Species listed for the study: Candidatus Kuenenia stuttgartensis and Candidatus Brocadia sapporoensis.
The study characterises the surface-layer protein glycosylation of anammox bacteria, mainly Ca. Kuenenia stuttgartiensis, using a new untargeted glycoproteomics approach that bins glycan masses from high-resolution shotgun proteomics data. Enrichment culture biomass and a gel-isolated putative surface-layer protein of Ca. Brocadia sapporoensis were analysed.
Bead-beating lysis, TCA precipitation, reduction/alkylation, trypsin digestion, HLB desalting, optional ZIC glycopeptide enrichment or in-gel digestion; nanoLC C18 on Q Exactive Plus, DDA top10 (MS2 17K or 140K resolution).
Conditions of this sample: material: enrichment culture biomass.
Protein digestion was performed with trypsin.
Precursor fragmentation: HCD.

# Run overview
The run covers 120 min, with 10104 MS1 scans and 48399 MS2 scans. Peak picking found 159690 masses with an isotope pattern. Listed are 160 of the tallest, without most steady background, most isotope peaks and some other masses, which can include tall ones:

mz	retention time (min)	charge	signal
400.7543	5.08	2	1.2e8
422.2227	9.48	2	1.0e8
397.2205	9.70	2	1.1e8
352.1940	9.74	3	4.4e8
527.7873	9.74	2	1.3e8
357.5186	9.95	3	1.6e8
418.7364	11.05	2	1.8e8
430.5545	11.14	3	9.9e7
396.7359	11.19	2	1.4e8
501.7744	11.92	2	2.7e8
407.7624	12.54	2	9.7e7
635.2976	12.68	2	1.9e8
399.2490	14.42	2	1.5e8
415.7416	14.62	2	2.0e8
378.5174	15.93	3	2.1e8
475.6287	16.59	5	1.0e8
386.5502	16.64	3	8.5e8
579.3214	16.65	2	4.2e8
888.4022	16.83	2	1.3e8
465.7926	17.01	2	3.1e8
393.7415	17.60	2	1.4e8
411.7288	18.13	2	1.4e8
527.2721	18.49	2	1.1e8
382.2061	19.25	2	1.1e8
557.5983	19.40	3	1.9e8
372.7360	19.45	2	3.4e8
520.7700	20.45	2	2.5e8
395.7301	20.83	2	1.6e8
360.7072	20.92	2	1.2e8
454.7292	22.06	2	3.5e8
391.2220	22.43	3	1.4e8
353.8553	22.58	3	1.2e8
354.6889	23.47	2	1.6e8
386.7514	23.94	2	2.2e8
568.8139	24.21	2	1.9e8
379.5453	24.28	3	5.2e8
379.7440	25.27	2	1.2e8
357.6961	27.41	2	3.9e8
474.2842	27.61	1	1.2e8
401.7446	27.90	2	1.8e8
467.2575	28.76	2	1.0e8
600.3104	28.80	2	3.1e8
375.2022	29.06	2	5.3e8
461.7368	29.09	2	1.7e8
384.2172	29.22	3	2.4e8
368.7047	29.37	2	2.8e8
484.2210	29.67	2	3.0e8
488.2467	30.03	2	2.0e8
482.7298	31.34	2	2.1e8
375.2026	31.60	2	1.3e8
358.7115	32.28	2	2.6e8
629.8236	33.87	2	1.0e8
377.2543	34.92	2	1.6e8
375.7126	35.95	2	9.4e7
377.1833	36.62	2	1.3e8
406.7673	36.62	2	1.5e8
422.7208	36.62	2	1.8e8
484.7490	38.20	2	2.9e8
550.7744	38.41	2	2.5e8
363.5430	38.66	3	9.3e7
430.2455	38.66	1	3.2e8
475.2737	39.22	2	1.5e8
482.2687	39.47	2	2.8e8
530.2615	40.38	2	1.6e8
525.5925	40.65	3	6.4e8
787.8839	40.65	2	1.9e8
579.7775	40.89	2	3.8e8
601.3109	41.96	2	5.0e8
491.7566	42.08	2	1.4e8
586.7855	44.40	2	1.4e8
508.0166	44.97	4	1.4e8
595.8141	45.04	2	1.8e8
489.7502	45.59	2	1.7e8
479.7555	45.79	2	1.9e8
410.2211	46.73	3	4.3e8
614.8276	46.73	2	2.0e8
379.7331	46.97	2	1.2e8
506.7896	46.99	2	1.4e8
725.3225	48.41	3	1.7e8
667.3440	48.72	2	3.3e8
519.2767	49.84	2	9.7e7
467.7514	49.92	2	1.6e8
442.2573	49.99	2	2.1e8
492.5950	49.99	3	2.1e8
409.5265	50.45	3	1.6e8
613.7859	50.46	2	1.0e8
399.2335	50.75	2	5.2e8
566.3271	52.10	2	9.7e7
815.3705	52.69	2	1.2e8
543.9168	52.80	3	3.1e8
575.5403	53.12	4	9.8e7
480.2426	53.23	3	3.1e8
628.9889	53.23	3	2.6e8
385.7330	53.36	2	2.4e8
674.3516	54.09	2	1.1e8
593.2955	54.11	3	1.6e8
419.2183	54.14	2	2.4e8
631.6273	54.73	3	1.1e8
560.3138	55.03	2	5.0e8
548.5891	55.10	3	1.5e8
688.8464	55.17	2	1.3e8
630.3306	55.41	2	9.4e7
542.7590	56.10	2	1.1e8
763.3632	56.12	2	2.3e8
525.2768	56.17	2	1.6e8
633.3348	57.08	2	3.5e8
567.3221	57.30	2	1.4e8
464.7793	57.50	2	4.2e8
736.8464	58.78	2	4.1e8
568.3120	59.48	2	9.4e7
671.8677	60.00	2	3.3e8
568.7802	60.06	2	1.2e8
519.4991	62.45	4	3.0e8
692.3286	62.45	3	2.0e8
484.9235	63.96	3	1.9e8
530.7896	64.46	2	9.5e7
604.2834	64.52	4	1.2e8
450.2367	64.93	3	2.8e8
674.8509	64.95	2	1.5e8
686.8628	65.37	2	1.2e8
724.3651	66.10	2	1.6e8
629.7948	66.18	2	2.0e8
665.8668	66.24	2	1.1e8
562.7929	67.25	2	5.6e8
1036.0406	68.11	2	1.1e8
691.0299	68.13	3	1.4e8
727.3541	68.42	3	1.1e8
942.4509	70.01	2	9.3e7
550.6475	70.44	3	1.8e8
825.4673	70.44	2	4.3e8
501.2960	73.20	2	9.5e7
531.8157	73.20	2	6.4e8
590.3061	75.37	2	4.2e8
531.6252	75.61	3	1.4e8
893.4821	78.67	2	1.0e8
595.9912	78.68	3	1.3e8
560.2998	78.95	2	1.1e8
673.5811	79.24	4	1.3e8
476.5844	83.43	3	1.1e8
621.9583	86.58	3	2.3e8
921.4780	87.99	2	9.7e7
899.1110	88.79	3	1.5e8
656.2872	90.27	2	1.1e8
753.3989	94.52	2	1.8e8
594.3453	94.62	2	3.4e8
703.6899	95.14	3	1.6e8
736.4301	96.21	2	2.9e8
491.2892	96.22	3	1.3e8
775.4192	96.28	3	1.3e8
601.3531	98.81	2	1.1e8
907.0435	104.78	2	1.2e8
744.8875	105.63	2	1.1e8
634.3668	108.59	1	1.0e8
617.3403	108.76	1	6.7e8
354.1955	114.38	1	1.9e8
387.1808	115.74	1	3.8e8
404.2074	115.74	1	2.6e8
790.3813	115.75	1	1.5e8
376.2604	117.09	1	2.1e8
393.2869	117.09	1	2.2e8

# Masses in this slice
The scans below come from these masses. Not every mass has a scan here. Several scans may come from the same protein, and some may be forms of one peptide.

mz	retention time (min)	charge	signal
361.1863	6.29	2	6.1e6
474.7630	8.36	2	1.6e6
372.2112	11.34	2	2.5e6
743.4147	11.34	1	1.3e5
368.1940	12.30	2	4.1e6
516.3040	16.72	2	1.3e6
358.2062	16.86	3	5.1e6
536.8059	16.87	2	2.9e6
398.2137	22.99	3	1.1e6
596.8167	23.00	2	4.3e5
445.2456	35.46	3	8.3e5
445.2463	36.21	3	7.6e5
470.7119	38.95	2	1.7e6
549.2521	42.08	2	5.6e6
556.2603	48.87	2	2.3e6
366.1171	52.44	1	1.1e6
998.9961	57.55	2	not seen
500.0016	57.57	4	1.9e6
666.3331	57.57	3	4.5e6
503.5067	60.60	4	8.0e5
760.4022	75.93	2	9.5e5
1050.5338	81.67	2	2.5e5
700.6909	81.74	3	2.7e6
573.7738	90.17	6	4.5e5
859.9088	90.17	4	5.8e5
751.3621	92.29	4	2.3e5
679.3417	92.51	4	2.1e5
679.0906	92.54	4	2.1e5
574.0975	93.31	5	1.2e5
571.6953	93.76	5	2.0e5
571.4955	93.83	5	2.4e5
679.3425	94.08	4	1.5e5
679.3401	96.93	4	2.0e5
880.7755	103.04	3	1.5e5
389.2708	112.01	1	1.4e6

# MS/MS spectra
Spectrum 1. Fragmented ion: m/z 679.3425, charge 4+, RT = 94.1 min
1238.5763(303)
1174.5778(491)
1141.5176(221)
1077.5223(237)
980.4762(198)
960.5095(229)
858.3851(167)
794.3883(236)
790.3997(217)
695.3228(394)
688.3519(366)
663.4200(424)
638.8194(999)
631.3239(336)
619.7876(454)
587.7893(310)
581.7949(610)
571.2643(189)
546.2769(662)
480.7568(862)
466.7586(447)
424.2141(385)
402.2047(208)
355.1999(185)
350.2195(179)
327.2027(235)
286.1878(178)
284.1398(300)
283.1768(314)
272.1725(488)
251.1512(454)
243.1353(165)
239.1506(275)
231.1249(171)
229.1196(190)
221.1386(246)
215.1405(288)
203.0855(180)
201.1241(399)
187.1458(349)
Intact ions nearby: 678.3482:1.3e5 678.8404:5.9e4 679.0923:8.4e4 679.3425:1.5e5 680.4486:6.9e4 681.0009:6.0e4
Marked peaks: 201.1241 internal ID-28, 203.0855 internal MA, 229.1196 internal ID, 251.1512 internal HI, 284.1398 internal PW, 424.2141 b8^2+, 480.7568 b9^2+, 546.2769 b10^2+, 571.2643 y8^2+, 581.7949 b11^2+, 587.7893 y9-64^2+, 619.7876 y9^2+, 631.3239 y5-64, 638.8194 b12^2+, 688.3519 b13^2+, 695.3228 y5, 790.3997 b7, 794.3883 y6-64, 858.3851 y6, 960.5095 b9, 1077.5223 y8-64, 1141.5176 y8, 1174.5778 y9-64, 1238.5763 y9
Candidate sequences:
  GRPNHIDGLMANVVPPWYPEM[Oxidation]FR isolated at M+2	98%
From: Putative hydroxylamine oxidoreductase hao (hao, Q1Q5N7, Kuenenia stuttgartiensis)

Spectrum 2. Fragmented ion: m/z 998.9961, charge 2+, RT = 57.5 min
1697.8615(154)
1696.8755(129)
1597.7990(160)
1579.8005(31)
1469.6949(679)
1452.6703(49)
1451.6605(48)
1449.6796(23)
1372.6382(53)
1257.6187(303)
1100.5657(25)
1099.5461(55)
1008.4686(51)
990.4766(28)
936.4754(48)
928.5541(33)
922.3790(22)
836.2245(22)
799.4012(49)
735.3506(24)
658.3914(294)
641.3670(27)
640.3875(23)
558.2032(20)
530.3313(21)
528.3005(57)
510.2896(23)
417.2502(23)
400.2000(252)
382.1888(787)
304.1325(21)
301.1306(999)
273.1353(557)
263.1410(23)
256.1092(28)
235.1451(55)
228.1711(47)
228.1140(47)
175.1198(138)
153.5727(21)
Marked peaks: 175.1198 y1, 228.1711 internal VK, 235.1451 internal YV-28, 263.1410 internal YV, 273.1353 a2, 301.1306 b2, 382.1888 b3-18, 400.2000 b3, 417.2502 y3, 510.2896 b4-18, 528.3005 b4, 530.3313 y4, 640.3875 y5-18, 641.3670 y5-17, 658.3914 y5, 735.3506 y12^2+, 799.4012 y13^2+, 936.4754 y7, 990.4766 precursor-17^2+, 1099.5461 y8, 1257.6187 y10, 1372.6382 y11, 1452.6703 y12-17, 1469.6949 y12, 1579.8005 y13-18, 1597.7990 y13, 1696.8755 y14
Candidate sequences:
  HYVKPDGTYYDQLLER	99%
From: Putative hydroxylamine oxidoreductase hao (hao, Q1Q5N7, Kuenenia stuttgartiensis)

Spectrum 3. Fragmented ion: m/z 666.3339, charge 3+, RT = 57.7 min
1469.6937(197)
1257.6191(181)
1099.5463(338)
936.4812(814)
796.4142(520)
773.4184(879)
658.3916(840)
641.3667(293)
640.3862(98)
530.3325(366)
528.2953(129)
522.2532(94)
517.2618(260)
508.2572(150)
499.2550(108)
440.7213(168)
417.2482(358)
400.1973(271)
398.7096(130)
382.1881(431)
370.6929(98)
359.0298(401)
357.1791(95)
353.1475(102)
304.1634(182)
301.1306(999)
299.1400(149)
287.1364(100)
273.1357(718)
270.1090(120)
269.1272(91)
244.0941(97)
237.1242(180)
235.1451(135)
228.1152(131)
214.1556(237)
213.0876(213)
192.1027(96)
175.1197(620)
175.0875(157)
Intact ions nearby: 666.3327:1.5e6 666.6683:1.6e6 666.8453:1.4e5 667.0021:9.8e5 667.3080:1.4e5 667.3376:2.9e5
Same neutral mass as scan 2, in a different charge state and at about the same time. Shared peaks include scan 2's y1, y3, y4, y5, y7, y8, y10 and y12.
Marked peaks: 175.1197 y1, 213.0876 internal PD, 244.0941 internal DQ, 270.1090 internal PDG, 273.1357 a2, 287.1364 y2-17, 301.1306 b2, 304.1634 y2, 357.1791 internal DQL, 370.6929 b6^2+, 382.1881 b3-18, 400.1973 b3, 417.2482 y3, 440.7213 b8-18^2+, 522.2532 b9-18^2+, 528.2953 b4, 530.3325 y4, 640.3862 y5-18, 641.3667 y5-17, 658.3916 y5, 773.4184 y6, 936.4812 y7, 1099.5463 y8, 1257.6191 y10, 1469.6937 y12
Candidate sequences:
  HYVKPDGTYYDQLLER	99%
From: Putative hydroxylamine oxidoreductase hao (hao, Q1Q5N7, Kuenenia stuttgartiensis)

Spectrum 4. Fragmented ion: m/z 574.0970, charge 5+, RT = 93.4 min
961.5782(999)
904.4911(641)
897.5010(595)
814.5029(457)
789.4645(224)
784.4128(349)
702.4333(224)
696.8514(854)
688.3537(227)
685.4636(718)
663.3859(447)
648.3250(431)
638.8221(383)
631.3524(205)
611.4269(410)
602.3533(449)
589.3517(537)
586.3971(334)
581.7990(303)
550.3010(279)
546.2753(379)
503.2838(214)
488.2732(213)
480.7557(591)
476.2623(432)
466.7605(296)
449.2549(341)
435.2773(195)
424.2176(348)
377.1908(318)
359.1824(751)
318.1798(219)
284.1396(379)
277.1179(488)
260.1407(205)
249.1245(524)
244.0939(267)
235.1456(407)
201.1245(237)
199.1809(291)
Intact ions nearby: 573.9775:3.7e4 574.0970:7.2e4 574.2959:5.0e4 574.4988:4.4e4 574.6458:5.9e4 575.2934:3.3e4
Marked peaks: 424.2176 b8^2+, 480.7557 b9^2+, 546.2753 b10^2+, 581.7990 b11^2+, 638.8221 b12^2+, 648.3250 y9^2+, 688.3537 b13^2+, 696.8514 y10^2+
Candidate sequences:
  GRPNHIDGLMANVVPPWYPEMFR[Methyl]R	25%
  GRPNHIDGLMANVVPPWYPE[Methyl]MFRR	10%
  another sequence or form	65%
The site of the modification is ambiguous.
From: Putative hydroxylamine oxidoreductase hao (hao, Q1Q5N7, Kuenenia stuttgartiensis), if the peptide is right

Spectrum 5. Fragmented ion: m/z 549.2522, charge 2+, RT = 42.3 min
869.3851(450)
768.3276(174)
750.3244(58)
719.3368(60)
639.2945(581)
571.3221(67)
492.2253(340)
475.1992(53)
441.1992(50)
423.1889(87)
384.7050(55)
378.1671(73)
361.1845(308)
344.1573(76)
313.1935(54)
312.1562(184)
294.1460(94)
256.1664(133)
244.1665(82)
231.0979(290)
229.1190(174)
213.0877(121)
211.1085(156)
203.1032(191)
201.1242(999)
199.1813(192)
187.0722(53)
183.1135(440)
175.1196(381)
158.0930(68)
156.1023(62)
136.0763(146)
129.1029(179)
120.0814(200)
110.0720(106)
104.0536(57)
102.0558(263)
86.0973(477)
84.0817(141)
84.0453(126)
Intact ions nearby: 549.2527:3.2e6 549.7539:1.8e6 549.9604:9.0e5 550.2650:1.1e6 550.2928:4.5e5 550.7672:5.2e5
Marked peaks: 84.0453 imm. E-18, 102.0558 a1, 104.0536 imm. M, 120.0814 imm. F, 158.0930 y1-17, 175.1196 y1, 187.0722 internal GE, 201.1242 a2, 203.1032 internal TE-28, 211.1085 b2-18, 213.0877 internal TE-18, 229.1190 b2, 231.0979 internal TE, 312.1562 b3-18, 344.1573 y3-17, 361.1845 y3, 378.1671 internal TEF, 441.1992 b4-18, 475.1992 y4-17, 492.2253 y4, 639.2945 y5, 750.3244 y6-18, 869.3851 y7
Candidate sequences:
  EVTEFMGER	99%
From: Putative hydroxylamine oxidoreductase hao (hao, Q1Q5N7, Kuenenia stuttgartiensis)

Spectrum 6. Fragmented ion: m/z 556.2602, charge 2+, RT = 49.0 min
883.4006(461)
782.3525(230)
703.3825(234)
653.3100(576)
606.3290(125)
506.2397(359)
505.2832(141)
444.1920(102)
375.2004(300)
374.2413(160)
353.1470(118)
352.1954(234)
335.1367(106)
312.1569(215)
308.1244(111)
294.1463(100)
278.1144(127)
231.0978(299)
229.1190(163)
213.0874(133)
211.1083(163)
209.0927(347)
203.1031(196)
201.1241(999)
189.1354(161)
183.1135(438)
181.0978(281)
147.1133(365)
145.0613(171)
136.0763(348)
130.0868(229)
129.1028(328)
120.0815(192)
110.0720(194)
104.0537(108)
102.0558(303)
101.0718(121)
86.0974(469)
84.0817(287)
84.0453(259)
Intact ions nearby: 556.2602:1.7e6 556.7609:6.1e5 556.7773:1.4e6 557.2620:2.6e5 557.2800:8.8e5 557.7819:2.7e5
Compared with scan 5, the neutral mass is about 14.02 Da heavier. Recurring here: scan 5's b2. Moved by the same mass: that scan's y1 to 189.1354, y3 to 375.2004, y4 to 506.2397, y5 to 653.3100, y7 to 883.4006.
Marked peaks: 84.0453 imm. E-18, 102.0558 a1, 104.0537 imm. M, 120.0815 imm. F, 189.1354 y1, 201.1241 a2, 203.1031 internal TE-28, 211.1083 b2-18, 213.0874 internal TE-18, 229.1190 b2, 231.0978 internal TE, 312.1569 b3-18, 375.2004 y3, 506.2397 y4, 653.3100 y5, 782.3525 y6, 883.4006 y7
Candidate sequences:
  EVTEFMGER[Methyl]	85%
  another sequence or form	15%
From: Putative hydroxylamine oxidoreductase hao (hao, Q1Q5N7, Kuenenia stuttgartiensis)

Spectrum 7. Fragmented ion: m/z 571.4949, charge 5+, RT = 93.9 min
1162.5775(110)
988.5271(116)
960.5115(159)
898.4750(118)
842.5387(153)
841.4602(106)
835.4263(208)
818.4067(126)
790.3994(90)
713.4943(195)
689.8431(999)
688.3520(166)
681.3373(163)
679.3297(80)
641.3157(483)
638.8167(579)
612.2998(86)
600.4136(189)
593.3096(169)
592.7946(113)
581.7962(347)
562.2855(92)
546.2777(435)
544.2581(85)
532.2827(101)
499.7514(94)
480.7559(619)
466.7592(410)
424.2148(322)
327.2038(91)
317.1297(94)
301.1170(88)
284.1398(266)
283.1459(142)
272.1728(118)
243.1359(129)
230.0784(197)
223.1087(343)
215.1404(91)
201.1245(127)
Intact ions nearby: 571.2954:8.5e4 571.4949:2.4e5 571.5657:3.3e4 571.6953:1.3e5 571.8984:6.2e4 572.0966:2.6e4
Marked peaks: 283.1459 b8^3+, 284.1398 internal PW, 317.1297 internal MAN, 424.2148 b8^2+, 480.7559 b9^2+, 499.7514 y7^2+, 544.2581 internal PPWY, 546.2777 b10^2+, 562.2855 b5, 581.7962 b11^2+, 592.7946 y8^2+, 638.8167 b12^2+, 641.3157 y9^2+, 681.3373 y10-17^2+, 688.3520 b13^2+, 689.8431 y10^2+, 790.3994 b7, 818.4067 y6-17, 835.4263 y6, 960.5115 b9, 1162.5775 b11
Candidate sequences:
  GRPNHIDGLMANVVPPWYPEMFRR isolated at M+1	99%
From: Putative hydroxylamine oxidoreductase hao (hao, Q1Q5N7, Kuenenia stuttgartiensis)

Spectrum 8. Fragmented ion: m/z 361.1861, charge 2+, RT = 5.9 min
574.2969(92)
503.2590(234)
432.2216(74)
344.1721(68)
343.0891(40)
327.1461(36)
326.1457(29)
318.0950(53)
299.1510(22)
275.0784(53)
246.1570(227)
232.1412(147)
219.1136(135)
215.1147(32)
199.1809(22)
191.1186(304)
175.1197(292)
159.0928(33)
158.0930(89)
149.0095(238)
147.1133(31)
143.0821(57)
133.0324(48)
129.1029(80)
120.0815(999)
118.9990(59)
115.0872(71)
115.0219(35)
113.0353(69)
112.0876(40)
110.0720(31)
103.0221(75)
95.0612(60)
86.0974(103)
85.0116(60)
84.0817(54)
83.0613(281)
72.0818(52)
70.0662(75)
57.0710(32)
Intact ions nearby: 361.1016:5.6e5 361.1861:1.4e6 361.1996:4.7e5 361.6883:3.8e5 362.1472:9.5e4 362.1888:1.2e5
Marked peaks: 112.0876 imm. R-17, 115.0872 internal AA-28, 120.0815 imm. F, 143.0821 internal AA, 158.0930 y1-17, 175.1197 y1, 191.1186 a2, 215.1147 y2-17, 219.1136 b2, 232.1412 y2, 432.2216 y4, 503.2590 y5, 574.2969 y6
Candidate sequences:
  FAAAEGR	98%
From: Putative hydroxylamine oxidoreductase hao (hao, Q1Q5N7, Kuenenia stuttgartiensis)

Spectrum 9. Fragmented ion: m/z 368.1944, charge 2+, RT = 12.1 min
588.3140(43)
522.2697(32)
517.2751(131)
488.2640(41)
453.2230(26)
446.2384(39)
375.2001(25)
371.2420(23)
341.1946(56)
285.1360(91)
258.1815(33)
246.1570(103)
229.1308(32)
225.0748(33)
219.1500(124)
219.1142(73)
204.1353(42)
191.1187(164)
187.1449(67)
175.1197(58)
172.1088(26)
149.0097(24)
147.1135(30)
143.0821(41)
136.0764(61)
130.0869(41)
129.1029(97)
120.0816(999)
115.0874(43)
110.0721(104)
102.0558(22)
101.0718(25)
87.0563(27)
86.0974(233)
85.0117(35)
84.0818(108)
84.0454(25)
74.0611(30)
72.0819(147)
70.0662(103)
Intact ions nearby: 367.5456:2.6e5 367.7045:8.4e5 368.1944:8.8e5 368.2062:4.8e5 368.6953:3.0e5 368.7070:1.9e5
Compared with scan 8, this peptide measures about 14.02 Da heavier. Recurring here: scan 8's b2. Moved by the same mass: scan 8's y2 to 246.1570, y4 to 446.2384, y5 to 517.2751, y6 to 588.3140.
Marked peaks: 84.0454 imm. E-18, 102.0558 imm. E, 115.0874 internal AA-28, 120.0816 imm. F, 143.0821 internal AA, 172.1088 y1-17, 191.1187 a2, 219.1142 b2, 229.1308 y2-17, 246.1570 y2, 375.2001 y3, 446.2384 y4, 517.2751 y5, 588.3140 y6
Candidate sequences:
  FAAAEGR[Methyl]	75%
  FAAAE[Methyl]GR	5%
  another sequence or form	20%
The site of the modification is ambiguous.
From: Putative hydroxylamine oxidoreductase hao (hao, Q1Q5N7, Kuenenia stuttgartiensis), if the peptide is right

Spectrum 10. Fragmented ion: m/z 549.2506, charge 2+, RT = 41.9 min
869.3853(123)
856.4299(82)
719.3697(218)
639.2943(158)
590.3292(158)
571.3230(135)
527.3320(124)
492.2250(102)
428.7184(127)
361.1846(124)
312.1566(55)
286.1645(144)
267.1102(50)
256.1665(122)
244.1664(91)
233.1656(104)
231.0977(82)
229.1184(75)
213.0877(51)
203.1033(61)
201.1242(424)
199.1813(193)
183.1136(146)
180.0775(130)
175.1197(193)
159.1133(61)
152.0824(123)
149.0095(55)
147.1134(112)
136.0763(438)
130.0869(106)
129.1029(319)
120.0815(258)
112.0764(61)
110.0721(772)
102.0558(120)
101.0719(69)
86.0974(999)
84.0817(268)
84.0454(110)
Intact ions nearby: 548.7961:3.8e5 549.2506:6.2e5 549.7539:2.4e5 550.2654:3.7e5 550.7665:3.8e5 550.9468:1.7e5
Same precursor as scan 5 and at about the same time. Shared peaks include that scan's b2, y1, y3, y4, y5 and y7.
Marked peaks: 84.0454 imm. E-18, 102.0558 a1, 120.0815 imm. F, 175.1197 y1, 201.1242 a2, 229.1184 b2, 312.1566 b3-18, 361.1846 y3, 492.2250 y4, 639.2943 y5, 869.3853 y7
Candidate sequences:
  EVTEFMGER	99%
From: Putative hydroxylamine oxidoreductase hao (hao, Q1Q5N7, Kuenenia stuttgartiensis)

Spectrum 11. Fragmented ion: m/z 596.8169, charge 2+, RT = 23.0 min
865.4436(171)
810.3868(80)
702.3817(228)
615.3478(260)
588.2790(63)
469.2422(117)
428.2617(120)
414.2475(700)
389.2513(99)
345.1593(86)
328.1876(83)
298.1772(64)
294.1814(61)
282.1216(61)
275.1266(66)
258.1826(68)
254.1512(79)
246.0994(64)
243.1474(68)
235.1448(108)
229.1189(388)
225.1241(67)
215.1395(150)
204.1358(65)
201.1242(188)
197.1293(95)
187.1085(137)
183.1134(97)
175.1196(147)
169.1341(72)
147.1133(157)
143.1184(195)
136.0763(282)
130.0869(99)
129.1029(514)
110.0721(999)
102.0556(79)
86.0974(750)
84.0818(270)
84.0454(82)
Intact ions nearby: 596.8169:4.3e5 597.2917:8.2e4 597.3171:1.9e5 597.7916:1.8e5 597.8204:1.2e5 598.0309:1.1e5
Marked peaks: 84.0454 imm. E-18, 84.0818 imm. K-17, 86.0974 imm. L/I, 102.0556 imm. E, 129.1029 y1-18, 130.0869 y1-17, 136.0763 imm. Y, 147.1133 y1, 201.1242 a2, 229.1189 b2, 258.1826 y2-17, 328.1876 b3, 389.2513 y3, 469.2422 internal PENK, 615.3478 y5, 702.3817 y6, 865.4436 y7
Candidate sequences:
  LDVYSPENKK	99%
From: Putative hydroxylamine oxidoreductase hao (hao, Q1Q5N7, Kuenenia stuttgartiensis)

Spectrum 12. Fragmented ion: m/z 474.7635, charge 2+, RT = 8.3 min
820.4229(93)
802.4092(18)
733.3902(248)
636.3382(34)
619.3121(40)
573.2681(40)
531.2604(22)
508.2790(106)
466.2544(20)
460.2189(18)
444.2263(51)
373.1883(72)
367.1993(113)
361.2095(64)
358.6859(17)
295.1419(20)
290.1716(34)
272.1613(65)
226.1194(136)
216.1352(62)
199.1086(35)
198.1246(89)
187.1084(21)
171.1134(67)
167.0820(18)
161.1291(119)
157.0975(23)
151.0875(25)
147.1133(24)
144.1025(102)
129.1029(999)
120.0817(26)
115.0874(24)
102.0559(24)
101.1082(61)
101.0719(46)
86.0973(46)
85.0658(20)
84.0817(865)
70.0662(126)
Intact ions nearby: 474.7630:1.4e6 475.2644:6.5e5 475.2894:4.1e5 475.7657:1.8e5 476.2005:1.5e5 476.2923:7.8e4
Marked peaks: 70.0662 imm. P, 84.0817 imm. K-17, 101.0719 imm. Q, 101.1082 a1, 102.0559 imm. E, 120.0817 imm. F, 144.1025 y1-17, 161.1291 y1, 198.1246 b2-18, 199.1086 b2-17, 216.1352 b2, 272.1613 y2-18, 290.1716 y2, 358.6859 y6-17^2+, 361.2095 y3, 367.1993 y6^2+, 373.1883 internal PQF, 444.2263 internal PQFA, 460.2189 internal SPQF, 466.2544 precursor-17^2+, 508.2790 y4, 573.2681 internal PQFAE, 619.3121 y5-17, 636.3382 y5, 733.3902 y6, 802.4092 y7-18, 820.4229 y7
Candidate sequences:
  KSPQFAEK[Methyl]	60%
  KSPQFAE[Methyl]K	30%
The site of the modification is ambiguous.
From: Putative hydroxylamine oxidoreductase hao (hao, Q1Q5N7, Kuenenia stuttgartiensis)

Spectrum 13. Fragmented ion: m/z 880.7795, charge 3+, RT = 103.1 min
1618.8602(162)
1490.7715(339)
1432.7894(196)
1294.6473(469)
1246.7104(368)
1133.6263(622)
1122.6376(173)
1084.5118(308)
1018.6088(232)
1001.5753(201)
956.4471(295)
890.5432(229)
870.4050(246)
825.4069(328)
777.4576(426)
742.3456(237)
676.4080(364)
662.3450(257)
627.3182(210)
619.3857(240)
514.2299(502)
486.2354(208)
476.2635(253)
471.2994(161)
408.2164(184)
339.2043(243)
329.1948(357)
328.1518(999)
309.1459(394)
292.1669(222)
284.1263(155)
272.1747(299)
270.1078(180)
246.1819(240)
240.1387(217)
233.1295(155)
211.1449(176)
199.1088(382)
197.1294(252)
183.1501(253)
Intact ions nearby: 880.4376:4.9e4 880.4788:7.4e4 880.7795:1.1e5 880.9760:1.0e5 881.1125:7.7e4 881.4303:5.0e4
Marked peaks: 329.1948 y3, 339.2043 internal PLQ, 476.2635 y4, 662.3450 y5, 825.4069 y6, 956.4471 y7, 1084.5118 y8, 1294.6473 y10, 1490.7715 y12, 1618.8602 y13
Candidate sequences:
  GAGPWM[Oxidation]ELYKPVPLQMYWFPGR isolated at M+1	65%
  GAGPW[Oxidation]MELYKPVPLQMYWFPGR isolated at M+1	25%
The site of the modification is ambiguous.
From: Putative hydroxylamine oxidoreductase hao (hao, Q1Q5N7, Kuenenia stuttgartiensis)

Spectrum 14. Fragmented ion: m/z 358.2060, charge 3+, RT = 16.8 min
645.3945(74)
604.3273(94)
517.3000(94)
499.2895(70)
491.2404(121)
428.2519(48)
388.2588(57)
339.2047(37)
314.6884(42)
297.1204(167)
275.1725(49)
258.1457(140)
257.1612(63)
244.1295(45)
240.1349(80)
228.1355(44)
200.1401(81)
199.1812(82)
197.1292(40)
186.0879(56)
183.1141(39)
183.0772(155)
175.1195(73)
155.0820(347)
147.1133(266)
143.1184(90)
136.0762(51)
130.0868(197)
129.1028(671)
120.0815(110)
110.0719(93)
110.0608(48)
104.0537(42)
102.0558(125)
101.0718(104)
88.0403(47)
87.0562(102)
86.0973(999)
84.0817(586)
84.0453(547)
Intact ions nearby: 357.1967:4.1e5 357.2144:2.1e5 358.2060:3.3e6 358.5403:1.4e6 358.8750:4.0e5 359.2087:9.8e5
Marked peaks: 84.0453 imm. E-18, 84.0817 imm. K-17, 86.0973 imm. L/I, 87.0562 imm. N, 101.0718 imm. Q, 102.0558 a1, 129.1028 y1-18, 130.0868 y1-17, 147.1133 y1, 183.0772 b2-18, 186.0879 internal AN, 200.1401 internal NL-28, 228.1355 internal NL, 257.1612 y2-18, 258.1457 y2-17, 275.1725 y2, 297.1204 b3-18, 314.6884 y5-17^2+, 388.2588 y3, 428.2519 y7-17^2+, 499.2895 y4-18, 517.3000 y4, 645.3945 y5
Candidate sequences:
  EANLKELQK	99%
From: Putative hydroxylamine oxidoreductase hao (hao, Q1Q5N7, Kuenenia stuttgartiensis)

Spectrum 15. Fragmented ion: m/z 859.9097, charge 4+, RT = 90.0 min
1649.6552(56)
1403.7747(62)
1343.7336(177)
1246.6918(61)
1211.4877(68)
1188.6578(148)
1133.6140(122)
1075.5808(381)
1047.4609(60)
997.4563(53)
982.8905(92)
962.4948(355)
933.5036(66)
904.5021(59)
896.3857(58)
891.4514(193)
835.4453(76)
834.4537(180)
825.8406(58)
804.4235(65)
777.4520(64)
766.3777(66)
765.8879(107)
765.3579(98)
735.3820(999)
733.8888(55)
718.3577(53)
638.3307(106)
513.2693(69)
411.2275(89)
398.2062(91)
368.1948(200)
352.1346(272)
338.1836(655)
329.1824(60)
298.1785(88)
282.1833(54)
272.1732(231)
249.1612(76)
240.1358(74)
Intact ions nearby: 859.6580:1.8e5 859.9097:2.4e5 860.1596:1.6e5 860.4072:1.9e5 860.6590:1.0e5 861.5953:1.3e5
Marked peaks: 282.1833 internal PLA, 338.1836 y2, 352.1346 b3, 368.1948 y6^2+, 398.2062 internal PGKD, 411.2275 internal PLAE, 638.3307 y5, 718.3577 y6-17, 735.3820 y6, 765.3579 b6, 834.4537 y7, 896.3857 b7, 933.5036 y8, 982.8905 b15^2+, 1133.6140 y10, 1211.4877 b10, 1246.6918 y11, 1343.7336 y12, 1649.6552 b13
Candidate sequences:
  MGYIYHMEGEHWDWEKPLAEVVPGKDYR isolated at M+1	90%
From: Putative hydroxylamine oxidoreductase hao (hao, Q1Q5N7, Kuenenia stuttgartiensis)

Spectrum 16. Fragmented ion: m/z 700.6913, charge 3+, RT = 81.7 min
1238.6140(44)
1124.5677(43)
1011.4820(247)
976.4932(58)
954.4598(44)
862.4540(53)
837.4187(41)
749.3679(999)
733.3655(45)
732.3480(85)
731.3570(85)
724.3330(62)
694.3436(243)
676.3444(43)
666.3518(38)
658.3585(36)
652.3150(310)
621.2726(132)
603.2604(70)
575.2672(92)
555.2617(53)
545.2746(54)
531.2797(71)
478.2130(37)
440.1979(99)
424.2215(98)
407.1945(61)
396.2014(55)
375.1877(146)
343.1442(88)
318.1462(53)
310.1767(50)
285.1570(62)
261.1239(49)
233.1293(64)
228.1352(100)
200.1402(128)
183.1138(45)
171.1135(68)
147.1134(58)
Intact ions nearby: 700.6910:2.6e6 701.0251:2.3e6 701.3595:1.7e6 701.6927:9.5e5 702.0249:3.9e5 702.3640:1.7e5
Marked peaks: 147.1134 y1, 171.1135 internal GI, 200.1402 internal IN-28, 228.1352 internal IN, 233.1293 internal YP-28, 261.1239 internal YP, 285.1570 internal GIN, 310.1767 y2, 318.1462 y5-17^2+, 343.1442 internal PMN, 375.1877 y6^2+, 396.2014 b7^2+, 407.1945 y3-17, 424.2215 y3, 440.1979 internal PPMN, 531.2797 b5, 545.2746 internal PYGIN, 555.2617 y4, 603.2604 internal PPMNY, 652.3150 y5, 658.3585 internal PYGINL, 666.3518 a6, 676.3444 b12^2+, 694.3436 b6, 732.3480 y6-17, 749.3679 y6, 862.4540 y7, 954.4598 b8, 976.4932 y8, 1011.4820 b9, 1124.5677 b10, 1238.6140 b11
Candidate sequences:
  SSLKDYPYGINLPPMNYK	99%
From: Putative hydroxylamine oxidoreductase hao (hao, Q1Q5N7, Kuenenia stuttgartiensis)

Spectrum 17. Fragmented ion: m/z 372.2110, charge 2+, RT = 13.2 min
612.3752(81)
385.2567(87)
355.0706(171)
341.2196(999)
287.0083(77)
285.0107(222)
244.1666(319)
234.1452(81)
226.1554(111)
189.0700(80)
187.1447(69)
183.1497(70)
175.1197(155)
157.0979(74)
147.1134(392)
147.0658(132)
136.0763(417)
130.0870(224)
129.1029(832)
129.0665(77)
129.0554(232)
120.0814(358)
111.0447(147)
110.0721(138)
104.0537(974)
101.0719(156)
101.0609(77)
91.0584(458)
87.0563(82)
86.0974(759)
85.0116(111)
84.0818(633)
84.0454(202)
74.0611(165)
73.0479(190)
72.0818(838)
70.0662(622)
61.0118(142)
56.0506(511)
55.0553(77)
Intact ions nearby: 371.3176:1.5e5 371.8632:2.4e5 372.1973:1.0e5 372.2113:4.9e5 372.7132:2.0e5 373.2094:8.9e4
Marked peaks: 70.0662 imm. P, 74.0611 imm. T, 84.0818 imm. K-17, 86.0974 imm. L/I, 104.0537 imm. M, 129.1029 y1-18, 130.0870 y1-17, 147.1134 y1, 189.0700 b2, 226.1554 y2-18, 244.1666 y2, 341.2196 y3, 612.3752 y6
Candidate sequences:
  MGTIPPK	99%
From: Putative hydroxylamine oxidoreductase hao (hao, Q1Q5N7, Kuenenia stuttgartiensis)

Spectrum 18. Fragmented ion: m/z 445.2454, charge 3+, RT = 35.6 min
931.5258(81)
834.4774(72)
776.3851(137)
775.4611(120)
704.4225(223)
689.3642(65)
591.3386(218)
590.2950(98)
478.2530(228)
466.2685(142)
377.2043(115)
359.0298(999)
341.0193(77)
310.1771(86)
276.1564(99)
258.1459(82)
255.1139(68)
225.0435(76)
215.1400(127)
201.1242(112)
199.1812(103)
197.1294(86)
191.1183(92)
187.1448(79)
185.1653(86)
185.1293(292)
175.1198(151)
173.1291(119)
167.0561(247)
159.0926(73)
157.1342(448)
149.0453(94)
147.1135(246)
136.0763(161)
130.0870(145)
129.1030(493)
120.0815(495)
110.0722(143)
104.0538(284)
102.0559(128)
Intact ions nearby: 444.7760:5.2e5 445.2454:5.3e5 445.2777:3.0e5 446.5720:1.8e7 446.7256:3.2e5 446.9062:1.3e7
Against scan 17, the neutral mass is about 590.31 Da heavier. Recurring here: that scan's y1. Shifted by that mass: scan 17's y2 to 834.4774 (y7 here), y3 to 931.5258 (y8 here).
Marked peaks: 102.0559 imm. E, 104.0538 imm. M, 129.1030 y1-18, 130.0870 y1-17, 136.0763 imm. Y, 147.1135 y1, 310.1771 y2, 466.2685 y8^2+, 834.4774 y7, 931.5258 y8
Candidate sequences:
  MGTIPPKGIEYK	90%
From: Putative hydroxylamine oxidoreductase hao (hao, Q1Q5N7, Kuenenia stuttgartiensis)
Likely also present: LAILTTEK, charge 2, m/z 444.78; its peaks: 185.1293 b2, 276.1564 y2, 377.2043 y3, 478.2530 y4, 591.3386 y5, 704.4225 y6, 775.4611 y7

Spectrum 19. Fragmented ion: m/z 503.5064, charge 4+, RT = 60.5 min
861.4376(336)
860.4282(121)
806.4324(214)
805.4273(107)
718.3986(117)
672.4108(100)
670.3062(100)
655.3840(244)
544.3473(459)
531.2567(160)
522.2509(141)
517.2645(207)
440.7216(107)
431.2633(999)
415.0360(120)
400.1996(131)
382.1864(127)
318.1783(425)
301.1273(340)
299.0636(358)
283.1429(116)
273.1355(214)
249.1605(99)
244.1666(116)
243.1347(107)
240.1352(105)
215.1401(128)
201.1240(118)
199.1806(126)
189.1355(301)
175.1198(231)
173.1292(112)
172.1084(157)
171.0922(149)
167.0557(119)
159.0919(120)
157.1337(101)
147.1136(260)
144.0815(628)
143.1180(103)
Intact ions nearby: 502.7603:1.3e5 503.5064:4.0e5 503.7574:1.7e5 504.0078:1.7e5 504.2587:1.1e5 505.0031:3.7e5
Relative to scan 3, this peptide measures about 14.02 Da heavier. Recurring here: that scan's b2, b3 and y1. Moved by the same mass: that scan's y2 to 318.1783, y3 to 431.2633, y4 to 544.3473, y5 to 672.4108.
Marked peaks: 175.1198 y1, 273.1355 a2, 301.1273 b2, 318.1783 y2, 382.1864 b3-18, 400.1996 b3, 431.2633 y3, 440.7216 b8-18^2+, 522.2509 b9-18^2+, 531.2567 b9^2+, 544.3473 y4, 655.3840 y5-17, 670.3062 b11^2+, 672.4108 y5
Candidate sequences:
  HYVKPDGTYYDQLLE[Methyl]R	60%
  HYVKPDGTYYDQLLER[Methyl]	30%
The site of the modification is ambiguous.
From: Putative hydroxylamine oxidoreductase hao (hao, Q1Q5N7, Kuenenia stuttgartiensis)

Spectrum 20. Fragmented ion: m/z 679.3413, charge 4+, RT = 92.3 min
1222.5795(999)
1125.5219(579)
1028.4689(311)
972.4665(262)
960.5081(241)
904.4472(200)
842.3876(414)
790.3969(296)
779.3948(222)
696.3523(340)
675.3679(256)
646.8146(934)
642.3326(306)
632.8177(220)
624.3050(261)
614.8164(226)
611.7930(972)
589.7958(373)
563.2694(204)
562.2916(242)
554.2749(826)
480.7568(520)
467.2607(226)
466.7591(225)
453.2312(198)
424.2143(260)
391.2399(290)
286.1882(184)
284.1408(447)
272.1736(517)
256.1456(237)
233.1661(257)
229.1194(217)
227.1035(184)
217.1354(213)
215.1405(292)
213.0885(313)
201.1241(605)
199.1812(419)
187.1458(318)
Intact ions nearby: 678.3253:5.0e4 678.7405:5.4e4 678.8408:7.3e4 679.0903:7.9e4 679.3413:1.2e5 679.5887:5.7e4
Marked peaks: 201.1241 internal ID-28, 227.1035 internal PE, 229.1194 internal ID, 256.1456 internal PW-28, 284.1408 internal PW, 424.2143 b8^2+, 453.2312 y3, 480.7568 b9^2+, 554.2749 b10^2+, 562.2916 b5, 563.2694 y8^2+, 589.7958 b11^2+, 611.7930 y9^2+, 646.8146 b12^2+, 675.3679 b6, 696.3523 b13^2+, 790.3969 b7, 842.3876 y6, 960.5081 b9, 1028.4689 y7, 1125.5219 y8, 1222.5795 y9
Candidate sequences:
  GRPNHIDGLM[Oxidation]ANVVPPWYPEMFR isolated at M+2	99%
From: Putative hydroxylamine oxidoreductase hao (hao, Q1Q5N7, Kuenenia stuttgartiensis)

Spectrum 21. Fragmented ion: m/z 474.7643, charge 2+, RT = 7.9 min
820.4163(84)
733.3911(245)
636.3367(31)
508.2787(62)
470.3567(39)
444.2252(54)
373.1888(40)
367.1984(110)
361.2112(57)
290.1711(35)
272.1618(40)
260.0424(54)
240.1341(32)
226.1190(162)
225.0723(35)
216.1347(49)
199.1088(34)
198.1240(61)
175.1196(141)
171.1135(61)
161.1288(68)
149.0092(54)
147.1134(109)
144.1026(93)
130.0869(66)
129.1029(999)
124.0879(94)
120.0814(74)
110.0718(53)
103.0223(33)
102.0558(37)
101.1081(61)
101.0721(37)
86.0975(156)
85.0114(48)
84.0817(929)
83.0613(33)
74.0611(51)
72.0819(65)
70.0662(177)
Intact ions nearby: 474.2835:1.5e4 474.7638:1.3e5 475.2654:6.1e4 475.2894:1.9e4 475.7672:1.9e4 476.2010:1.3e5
Marked peaks: 70.0662 imm. P, 84.0817 imm. K-17, 101.0721 imm. Q, 101.1081 a1, 120.0814 imm. F, 129.1029 y1-18, 130.0869 y1-17, 147.1134 y1, 198.1240 b2-18, 199.1088 b2-17, 216.1347 b2, 272.1618 y2-18, 290.1711 y2, 361.2112 y3, 367.1984 y6^2+, 373.1888 internal PQF, 444.2252 internal PQFA, 508.2787 y4, 636.3367 y5, 733.3911 y6, 820.4163 y7
Candidate sequences:
  KSPQFAE[Methyl]K	85%
  another sequence or form	15%
From: Putative hydroxylamine oxidoreductase hao (hao, Q1Q5N7, Kuenenia stuttgartiensis)

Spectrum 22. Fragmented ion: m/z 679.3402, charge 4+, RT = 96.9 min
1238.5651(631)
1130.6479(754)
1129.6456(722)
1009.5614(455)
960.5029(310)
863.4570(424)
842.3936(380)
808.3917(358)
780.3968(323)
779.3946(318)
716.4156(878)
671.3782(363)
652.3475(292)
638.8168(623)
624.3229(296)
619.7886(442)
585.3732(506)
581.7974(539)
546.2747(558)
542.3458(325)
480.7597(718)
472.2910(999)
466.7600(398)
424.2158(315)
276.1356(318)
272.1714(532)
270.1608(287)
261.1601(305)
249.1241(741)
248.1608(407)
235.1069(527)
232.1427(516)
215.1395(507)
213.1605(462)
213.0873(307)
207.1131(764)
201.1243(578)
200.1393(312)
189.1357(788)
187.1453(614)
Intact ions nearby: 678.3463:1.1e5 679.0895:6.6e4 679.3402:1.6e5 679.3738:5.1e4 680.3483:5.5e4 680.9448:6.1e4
Marked peaks: 424.2158 b8^2+, 480.7597 b9^2+, 546.2747 b10^2+, 581.7974 b11^2+, 619.7886 y9^2+, 624.3229 b17^3+, 638.8168 b12^2+, 842.3936 y6, 960.5029 b9, 1238.5651 y9
Candidate sequences:
  GRPNHIDGLMANVVPPW[Oxidation]YPEMFR isolated at M+2	75%
  GRPNHIDGLMANVVPPWYPEM[Oxidation]FR isolated at M+2	10%
  another sequence or form	15%
The site of the modification is ambiguous.
From: Putative hydroxylamine oxidoreductase hao (hao, Q1Q5N7, Kuenenia stuttgartiensis)

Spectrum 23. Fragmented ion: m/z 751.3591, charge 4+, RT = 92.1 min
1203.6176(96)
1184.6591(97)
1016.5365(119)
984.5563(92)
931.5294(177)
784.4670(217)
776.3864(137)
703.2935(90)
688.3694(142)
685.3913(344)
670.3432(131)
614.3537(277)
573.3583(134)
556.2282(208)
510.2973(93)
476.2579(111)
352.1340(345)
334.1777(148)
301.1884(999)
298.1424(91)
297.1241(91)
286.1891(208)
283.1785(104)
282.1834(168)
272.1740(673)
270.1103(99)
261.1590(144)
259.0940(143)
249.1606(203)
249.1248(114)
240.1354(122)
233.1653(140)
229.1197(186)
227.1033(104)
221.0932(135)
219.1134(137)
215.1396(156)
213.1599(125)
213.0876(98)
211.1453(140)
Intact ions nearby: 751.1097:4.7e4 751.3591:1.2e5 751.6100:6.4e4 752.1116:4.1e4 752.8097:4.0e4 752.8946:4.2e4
Marked peaks: no ion series assigned
Candidate sequences: unassigned

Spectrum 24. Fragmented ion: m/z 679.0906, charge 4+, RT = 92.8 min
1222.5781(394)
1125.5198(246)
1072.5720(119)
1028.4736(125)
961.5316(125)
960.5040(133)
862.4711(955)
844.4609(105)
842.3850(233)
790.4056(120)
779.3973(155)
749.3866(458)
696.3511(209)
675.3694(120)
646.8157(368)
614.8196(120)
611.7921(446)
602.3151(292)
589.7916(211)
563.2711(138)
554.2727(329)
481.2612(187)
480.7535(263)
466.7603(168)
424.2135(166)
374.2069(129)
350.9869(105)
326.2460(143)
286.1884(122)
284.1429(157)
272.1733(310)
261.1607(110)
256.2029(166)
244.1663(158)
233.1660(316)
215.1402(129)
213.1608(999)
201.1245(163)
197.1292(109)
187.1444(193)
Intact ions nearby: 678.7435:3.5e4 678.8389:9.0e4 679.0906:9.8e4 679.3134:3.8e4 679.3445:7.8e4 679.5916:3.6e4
Marked peaks: 424.2135 b8^2+, 480.7535 b9^2+, 554.2727 b10^2+, 563.2711 y8^2+, 589.7916 b11^2+, 611.7921 y9^2+, 646.8157 b12^2+, 675.3694 b6, 696.3511 b13^2+, 790.4056 b7, 842.3850 y6, 960.5040 b9, 1028.4736 y7, 1125.5198 y8, 1222.5781 y9
Candidate sequences:
  GRPNHIDGLM[Oxidation]ANVVPPWYPEMFR isolated at M+1	99%
From: Putative hydroxylamine oxidoreductase hao (hao, Q1Q5N7, Kuenenia stuttgartiensis)

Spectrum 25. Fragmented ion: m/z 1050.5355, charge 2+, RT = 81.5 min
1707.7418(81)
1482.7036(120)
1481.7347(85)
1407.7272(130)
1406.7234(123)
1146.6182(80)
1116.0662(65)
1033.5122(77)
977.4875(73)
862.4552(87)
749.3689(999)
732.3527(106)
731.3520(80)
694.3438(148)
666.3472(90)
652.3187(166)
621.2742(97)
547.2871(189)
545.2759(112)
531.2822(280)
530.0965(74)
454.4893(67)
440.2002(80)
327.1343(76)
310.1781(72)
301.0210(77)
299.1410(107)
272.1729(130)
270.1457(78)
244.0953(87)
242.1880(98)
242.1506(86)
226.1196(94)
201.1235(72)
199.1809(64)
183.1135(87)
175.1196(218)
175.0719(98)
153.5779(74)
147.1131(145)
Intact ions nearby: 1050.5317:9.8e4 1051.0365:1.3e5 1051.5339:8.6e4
Same neutral mass as scan 16, at another charge and at about the same time. Shared peaks include that scan's b5, b6, y1, y2, y5, y6 and y7.
Marked peaks: 147.1131 y1, 175.0719 b2, 183.1135 internal SL-18, 201.1235 internal SL, 242.1880 internal LK, 270.1457 b3-18, 310.1781 y2, 440.2002 internal PPMN, 531.2822 b5, 545.2759 internal PYGIN, 652.3187 y5, 666.3472 a6, 694.3438 b6, 732.3527 y6-17, 749.3689 y6, 862.4552 y7, 977.4875 b17^2+, 1146.6182 y10, 1406.7234 y12, 1407.7272 y12 13C
Candidate sequences:
  SSLKDYPYGINLPPMNYK	99%
From: Putative hydroxylamine oxidoreductase hao (hao, Q1Q5N7, Kuenenia stuttgartiensis)

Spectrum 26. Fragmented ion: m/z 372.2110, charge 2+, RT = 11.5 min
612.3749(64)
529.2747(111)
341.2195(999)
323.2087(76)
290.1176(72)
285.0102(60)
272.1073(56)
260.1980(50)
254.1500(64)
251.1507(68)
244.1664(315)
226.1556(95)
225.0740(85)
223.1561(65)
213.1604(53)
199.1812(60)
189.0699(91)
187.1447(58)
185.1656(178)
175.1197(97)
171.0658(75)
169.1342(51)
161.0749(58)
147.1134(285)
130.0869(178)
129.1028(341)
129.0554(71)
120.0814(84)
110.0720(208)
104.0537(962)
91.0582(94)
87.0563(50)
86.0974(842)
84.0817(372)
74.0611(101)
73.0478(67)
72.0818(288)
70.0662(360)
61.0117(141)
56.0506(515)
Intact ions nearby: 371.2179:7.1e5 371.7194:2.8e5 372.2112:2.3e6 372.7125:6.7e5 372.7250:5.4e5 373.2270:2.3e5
The same precursor as scan 17, but 2 min earlier. Shared peaks include that scan's b2, y1, y2, y3 and y6.
Marked peaks: 70.0662 imm. P, 74.0611 imm. T, 84.0817 imm. K-17, 86.0974 imm. L/I, 104.0537 imm. M, 129.1028 y1-18, 130.0869 y1-17, 147.1134 y1, 161.0749 a2, 189.0699 b2, 226.1556 y2-18, 244.1664 y2, 272.1073 b3-18, 290.1176 b3, 323.2087 y3-18, 341.2195 y3, 612.3749 y6
Candidate sequences:
  MGTIPPK	99%
From: Putative hydroxylamine oxidoreductase hao (hao, Q1Q5N7, Kuenenia stuttgartiensis)

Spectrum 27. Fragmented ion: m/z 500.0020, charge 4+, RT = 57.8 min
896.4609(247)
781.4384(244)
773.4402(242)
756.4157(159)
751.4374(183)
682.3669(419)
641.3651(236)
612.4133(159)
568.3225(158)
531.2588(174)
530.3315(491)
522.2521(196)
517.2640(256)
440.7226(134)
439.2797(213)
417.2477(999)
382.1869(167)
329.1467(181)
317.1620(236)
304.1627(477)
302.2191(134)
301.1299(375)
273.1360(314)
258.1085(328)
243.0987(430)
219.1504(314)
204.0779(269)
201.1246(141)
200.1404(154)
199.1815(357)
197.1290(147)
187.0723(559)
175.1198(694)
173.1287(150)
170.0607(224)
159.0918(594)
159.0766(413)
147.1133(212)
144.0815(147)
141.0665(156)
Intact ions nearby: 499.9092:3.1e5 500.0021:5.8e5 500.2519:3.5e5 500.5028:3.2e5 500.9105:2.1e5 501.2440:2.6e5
Same neutral mass as scan 3, in a different charge state and at about the same time. The peaks in common include that scan's b2, y1, y2, y3 and y4.
Marked peaks: 175.1198 y1, 273.1360 a2, 301.1299 b2, 304.1627 y2, 382.1869 b3-18, 417.2477 y3, 440.7226 b8-18^2+, 522.2521 b9-18^2+, 530.3315 y4, 531.2588 b9^2+, 641.3651 y5-17
Candidate sequences:
  HYVKPDGTYYDQLLER	90%
From: Putative hydroxylamine oxidoreductase hao (hao, Q1Q5N7, Kuenenia stuttgartiensis)

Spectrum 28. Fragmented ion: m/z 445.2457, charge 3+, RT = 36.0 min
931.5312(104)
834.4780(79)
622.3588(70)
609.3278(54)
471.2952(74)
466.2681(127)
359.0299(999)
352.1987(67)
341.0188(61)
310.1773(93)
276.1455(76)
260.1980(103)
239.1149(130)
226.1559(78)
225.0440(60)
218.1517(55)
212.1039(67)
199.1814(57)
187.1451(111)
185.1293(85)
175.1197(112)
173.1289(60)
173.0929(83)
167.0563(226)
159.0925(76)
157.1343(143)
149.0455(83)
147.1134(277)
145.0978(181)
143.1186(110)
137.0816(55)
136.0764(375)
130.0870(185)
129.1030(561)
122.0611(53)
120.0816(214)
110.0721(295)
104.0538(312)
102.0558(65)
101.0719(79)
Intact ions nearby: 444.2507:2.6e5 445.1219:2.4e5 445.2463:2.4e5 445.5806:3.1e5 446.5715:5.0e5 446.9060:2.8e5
The same precursor as scan 18 and at about the same time. The peaks in common include scan 18's y1, y2, y7, y8 and y8^2+.
Marked peaks: 102.0558 imm. E, 104.0538 imm. M, 129.1030 y1-18, 130.0870 y1-17, 136.0764 imm. Y, 137.0816 imm. Y 13C, 147.1134 y1, 310.1773 y2, 466.2681 y8^2+, 609.3278 y5, 622.3588 internal PPKGIE, 834.4780 y7, 931.5312 y8
Candidate sequences:
  MGTIPPKGIEYK	90%
From: Putative hydroxylamine oxidoreductase hao (hao, Q1Q5N7, Kuenenia stuttgartiensis)

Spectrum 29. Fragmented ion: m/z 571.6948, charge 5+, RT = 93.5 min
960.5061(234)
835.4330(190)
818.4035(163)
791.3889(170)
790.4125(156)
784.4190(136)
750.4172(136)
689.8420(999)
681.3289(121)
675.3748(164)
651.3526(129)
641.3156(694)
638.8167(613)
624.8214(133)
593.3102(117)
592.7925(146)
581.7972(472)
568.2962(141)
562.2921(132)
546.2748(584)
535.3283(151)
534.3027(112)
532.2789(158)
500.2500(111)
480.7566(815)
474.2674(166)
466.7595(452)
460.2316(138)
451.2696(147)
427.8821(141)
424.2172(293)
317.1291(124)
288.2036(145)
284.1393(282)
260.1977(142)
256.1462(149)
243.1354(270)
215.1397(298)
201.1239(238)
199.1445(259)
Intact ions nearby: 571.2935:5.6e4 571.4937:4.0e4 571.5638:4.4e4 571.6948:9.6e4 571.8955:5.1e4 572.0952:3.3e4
Marked peaks: 199.1445 internal VV, 256.1462 internal PW-28, 284.1393 internal PW, 317.1291 internal MAN, 424.2172 b8^2+, 427.8821 y9^3+, 460.2316 y10^3+, 480.7566 b9^2+, 546.2748 b10^2+, 562.2921 b5, 581.7972 b11^2+, 592.7925 y8^2+, 638.8167 b12^2+, 641.3156 y9^2+, 675.3748 b6, 681.3289 y10-17^2+, 689.8420 y10^2+, 790.4125 b7, 818.4035 y6-17, 835.4330 y6, 960.5061 b9
Candidate sequences:
  GRPNHIDGLMANVVPPWYPEMFRR isolated at M+2	90%
From: Putative hydroxylamine oxidoreductase hao (hao, Q1Q5N7, Kuenenia stuttgartiensis)

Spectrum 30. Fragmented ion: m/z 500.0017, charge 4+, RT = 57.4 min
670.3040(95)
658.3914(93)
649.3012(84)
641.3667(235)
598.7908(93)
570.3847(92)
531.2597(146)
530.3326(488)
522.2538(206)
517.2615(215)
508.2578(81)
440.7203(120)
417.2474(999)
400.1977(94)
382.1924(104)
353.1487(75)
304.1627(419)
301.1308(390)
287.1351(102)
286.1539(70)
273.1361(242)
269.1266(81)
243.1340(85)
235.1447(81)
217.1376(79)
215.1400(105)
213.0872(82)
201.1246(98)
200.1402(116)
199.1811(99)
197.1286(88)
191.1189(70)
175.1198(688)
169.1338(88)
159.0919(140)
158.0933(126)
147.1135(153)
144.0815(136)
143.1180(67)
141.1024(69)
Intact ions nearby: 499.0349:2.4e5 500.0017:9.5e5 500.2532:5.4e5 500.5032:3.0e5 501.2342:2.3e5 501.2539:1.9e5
The same neutral mass as scan 2, in a different charge state and at about the same time. Recurring here: that scan's b2, b3, y1, y3, y4 and y5.
Marked peaks: 158.0933 y1-17, 175.1198 y1, 213.0872 internal PD, 215.1400 internal LE-28, 243.1340 internal LE, 273.1361 a2, 286.1539 y2-18, 287.1351 y2-17, 301.1308 b2, 304.1627 y2, 382.1924 b3-18, 400.1977 b3, 417.2474 y3, 440.7203 b8-18^2+, 522.2538 b9-18^2+, 530.3326 y4, 531.2597 b9^2+, 641.3667 y5-17, 658.3914 y5, 670.3040 b11^2+
Candidate sequences:
  HYVKPDGTYYDQLLER	99%
From: Putative hydroxylamine oxidoreductase hao (hao, Q1Q5N7, Kuenenia stuttgartiensis)

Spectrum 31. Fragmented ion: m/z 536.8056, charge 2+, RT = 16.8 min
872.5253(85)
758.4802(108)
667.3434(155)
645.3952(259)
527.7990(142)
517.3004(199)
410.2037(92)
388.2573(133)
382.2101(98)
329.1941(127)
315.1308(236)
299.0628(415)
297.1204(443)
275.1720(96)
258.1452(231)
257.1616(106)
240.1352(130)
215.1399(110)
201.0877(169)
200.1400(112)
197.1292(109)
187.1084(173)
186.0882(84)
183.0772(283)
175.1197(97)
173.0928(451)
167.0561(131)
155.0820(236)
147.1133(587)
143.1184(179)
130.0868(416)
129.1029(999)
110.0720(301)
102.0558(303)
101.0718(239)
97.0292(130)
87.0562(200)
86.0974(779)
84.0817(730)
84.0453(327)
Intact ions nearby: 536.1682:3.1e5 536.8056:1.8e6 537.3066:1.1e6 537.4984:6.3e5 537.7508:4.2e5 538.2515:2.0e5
Same neutral mass as scan 14, in a different charge state and at about the same time. Shared peaks include that scan's y1, y2, y3, y4 and y5.
Marked peaks: 84.0453 imm. E-18, 84.0817 imm. K-17, 86.0974 imm. L/I, 87.0562 imm. N, 101.0718 imm. Q, 102.0558 a1, 129.1029 y1-18, 130.0868 y1-17, 147.1133 y1, 173.0928 a2, 183.0772 b2-18, 186.0882 internal AN, 201.0877 b2, 257.1616 y2-18, 258.1452 y2-17, 275.1720 y2, 297.1204 b3-18, 315.1308 b3, 388.2573 y3, 410.2037 b4-18, 517.3004 y4, 527.7990 precursor-18^2+, 645.3952 y5, 667.3434 b6-18, 758.4802 y6, 872.5253 y7
Candidate sequences:
  EANLKELQK	99%
From: Putative hydroxylamine oxidoreductase hao (hao, Q1Q5N7, Kuenenia stuttgartiensis)

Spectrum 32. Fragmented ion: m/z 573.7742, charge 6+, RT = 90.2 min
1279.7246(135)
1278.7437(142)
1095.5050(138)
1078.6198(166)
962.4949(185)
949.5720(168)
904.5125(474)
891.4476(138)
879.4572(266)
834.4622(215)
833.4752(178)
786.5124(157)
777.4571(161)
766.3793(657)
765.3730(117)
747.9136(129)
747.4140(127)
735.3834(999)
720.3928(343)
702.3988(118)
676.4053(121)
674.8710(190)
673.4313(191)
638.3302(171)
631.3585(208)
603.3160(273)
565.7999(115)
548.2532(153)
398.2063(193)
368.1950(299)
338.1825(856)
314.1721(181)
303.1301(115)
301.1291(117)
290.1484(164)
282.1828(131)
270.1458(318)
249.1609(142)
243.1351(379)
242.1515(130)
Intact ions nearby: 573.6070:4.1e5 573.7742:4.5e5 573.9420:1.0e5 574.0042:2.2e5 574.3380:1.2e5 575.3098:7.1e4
Marked peaks: 282.1828 internal PLA, 314.1721 internal LAE, 338.1825 y2, 368.1950 y6^2+, 398.2063 internal PGKD, 638.3302 y5, 735.3834 y6
Candidate sequences:
  MGYIYHMEGEHWDWEKPLAEVVPGKDYR isolated at M+2	60%
  another sequence or form	40%
From: Putative hydroxylamine oxidoreductase hao (hao, Q1Q5N7, Kuenenia stuttgartiensis), if the peptide is right

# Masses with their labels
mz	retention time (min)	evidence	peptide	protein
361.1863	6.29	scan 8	FAAAEGR	hao
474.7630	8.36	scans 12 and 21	KSPQFAE[Methyl]K	hao
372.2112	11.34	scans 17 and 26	MGTIPPK	hao
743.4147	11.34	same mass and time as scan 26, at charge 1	MGTIPPK	hao
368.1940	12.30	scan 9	FAAAEGR[Methyl] (uncertain)	hao, if the peptide is right
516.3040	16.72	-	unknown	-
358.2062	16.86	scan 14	EANLKELQK	hao
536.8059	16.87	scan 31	EANLKELQK	hao
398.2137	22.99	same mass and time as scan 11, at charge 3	LDVYSPENKK	hao
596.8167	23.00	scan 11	LDVYSPENKK	hao
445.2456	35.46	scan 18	MGTIPPKGIEYK	hao
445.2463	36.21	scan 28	MGTIPPKGIEYK	hao
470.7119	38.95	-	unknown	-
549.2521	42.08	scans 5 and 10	EVTEFMGER	hao
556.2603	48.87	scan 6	EVTEFMGER[Methyl]	hao
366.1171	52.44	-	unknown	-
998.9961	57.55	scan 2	HYVKPDGTYYDQLLER	hao
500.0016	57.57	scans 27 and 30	HYVKPDGTYYDQLLER	hao
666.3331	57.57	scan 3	HYVKPDGTYYDQLLER	hao
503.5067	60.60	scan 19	HYVKPDGTYYDQLLE[Methyl]R (site uncertain)	hao
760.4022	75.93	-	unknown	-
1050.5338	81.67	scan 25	SSLKDYPYGINLPPMNYK	hao
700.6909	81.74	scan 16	SSLKDYPYGINLPPMNYK	hao
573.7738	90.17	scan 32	MGYIYHMEGEHWDWEKPLAEVVPGKDYR isolated at M+2 (uncertain)	hao, if the peptide is right
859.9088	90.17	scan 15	MGYIYHMEGEHWDWEKPLAEVVPGKDYR isolated at M+1	hao
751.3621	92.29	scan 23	unknown	-
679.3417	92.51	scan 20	GRPNHIDGLM[Oxidation]ANVVPPWYPEMFR isolated at M+2	hao
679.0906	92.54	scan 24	GRPNHIDGLM[Oxidation]ANVVPPWYPEMFR isolated at M+1	hao
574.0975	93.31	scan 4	GRPNHIDGLMANVVPPWYPEMFR[Methyl]R (only a guess)	hao, if the peptide is right
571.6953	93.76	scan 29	GRPNHIDGLMANVVPPWYPEMFRR isolated at M+2	hao
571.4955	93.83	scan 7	GRPNHIDGLMANVVPPWYPEMFRR isolated at M+1	hao
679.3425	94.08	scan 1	GRPNHIDGLMANVVPPWYPEM[Oxidation]FR isolated at M+2	hao
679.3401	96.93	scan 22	GRPNHIDGLMANVVPPW[Oxidation]YPEMFR isolated at M+2 (site uncertain)	hao
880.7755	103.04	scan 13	GAGPWM[Oxidation]ELYKPVPLQMYWFPGR isolated at M+1 (site uncertain)	hao
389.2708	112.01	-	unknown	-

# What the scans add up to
- Scans 1, 2, 3, 5, 6, 7, 8, 10, 11, 12, 13, 14, 15, 16, 17, 18, 19, 20, 21, 22, 24, 25, 26, 27, 28, 29, 30 and 31: 13 peptides of Putative hydroxylamine oxidoreductase hao (hao, Q1Q5N7, Kuenenia stuttgartiensis). These scans cover residues 30-38, 68-105, 136-143, 186-194, 197-220, 247-253, 278-305 and 333-372 of its 584 residues. Scans 4, 9 and 32 may belong here too.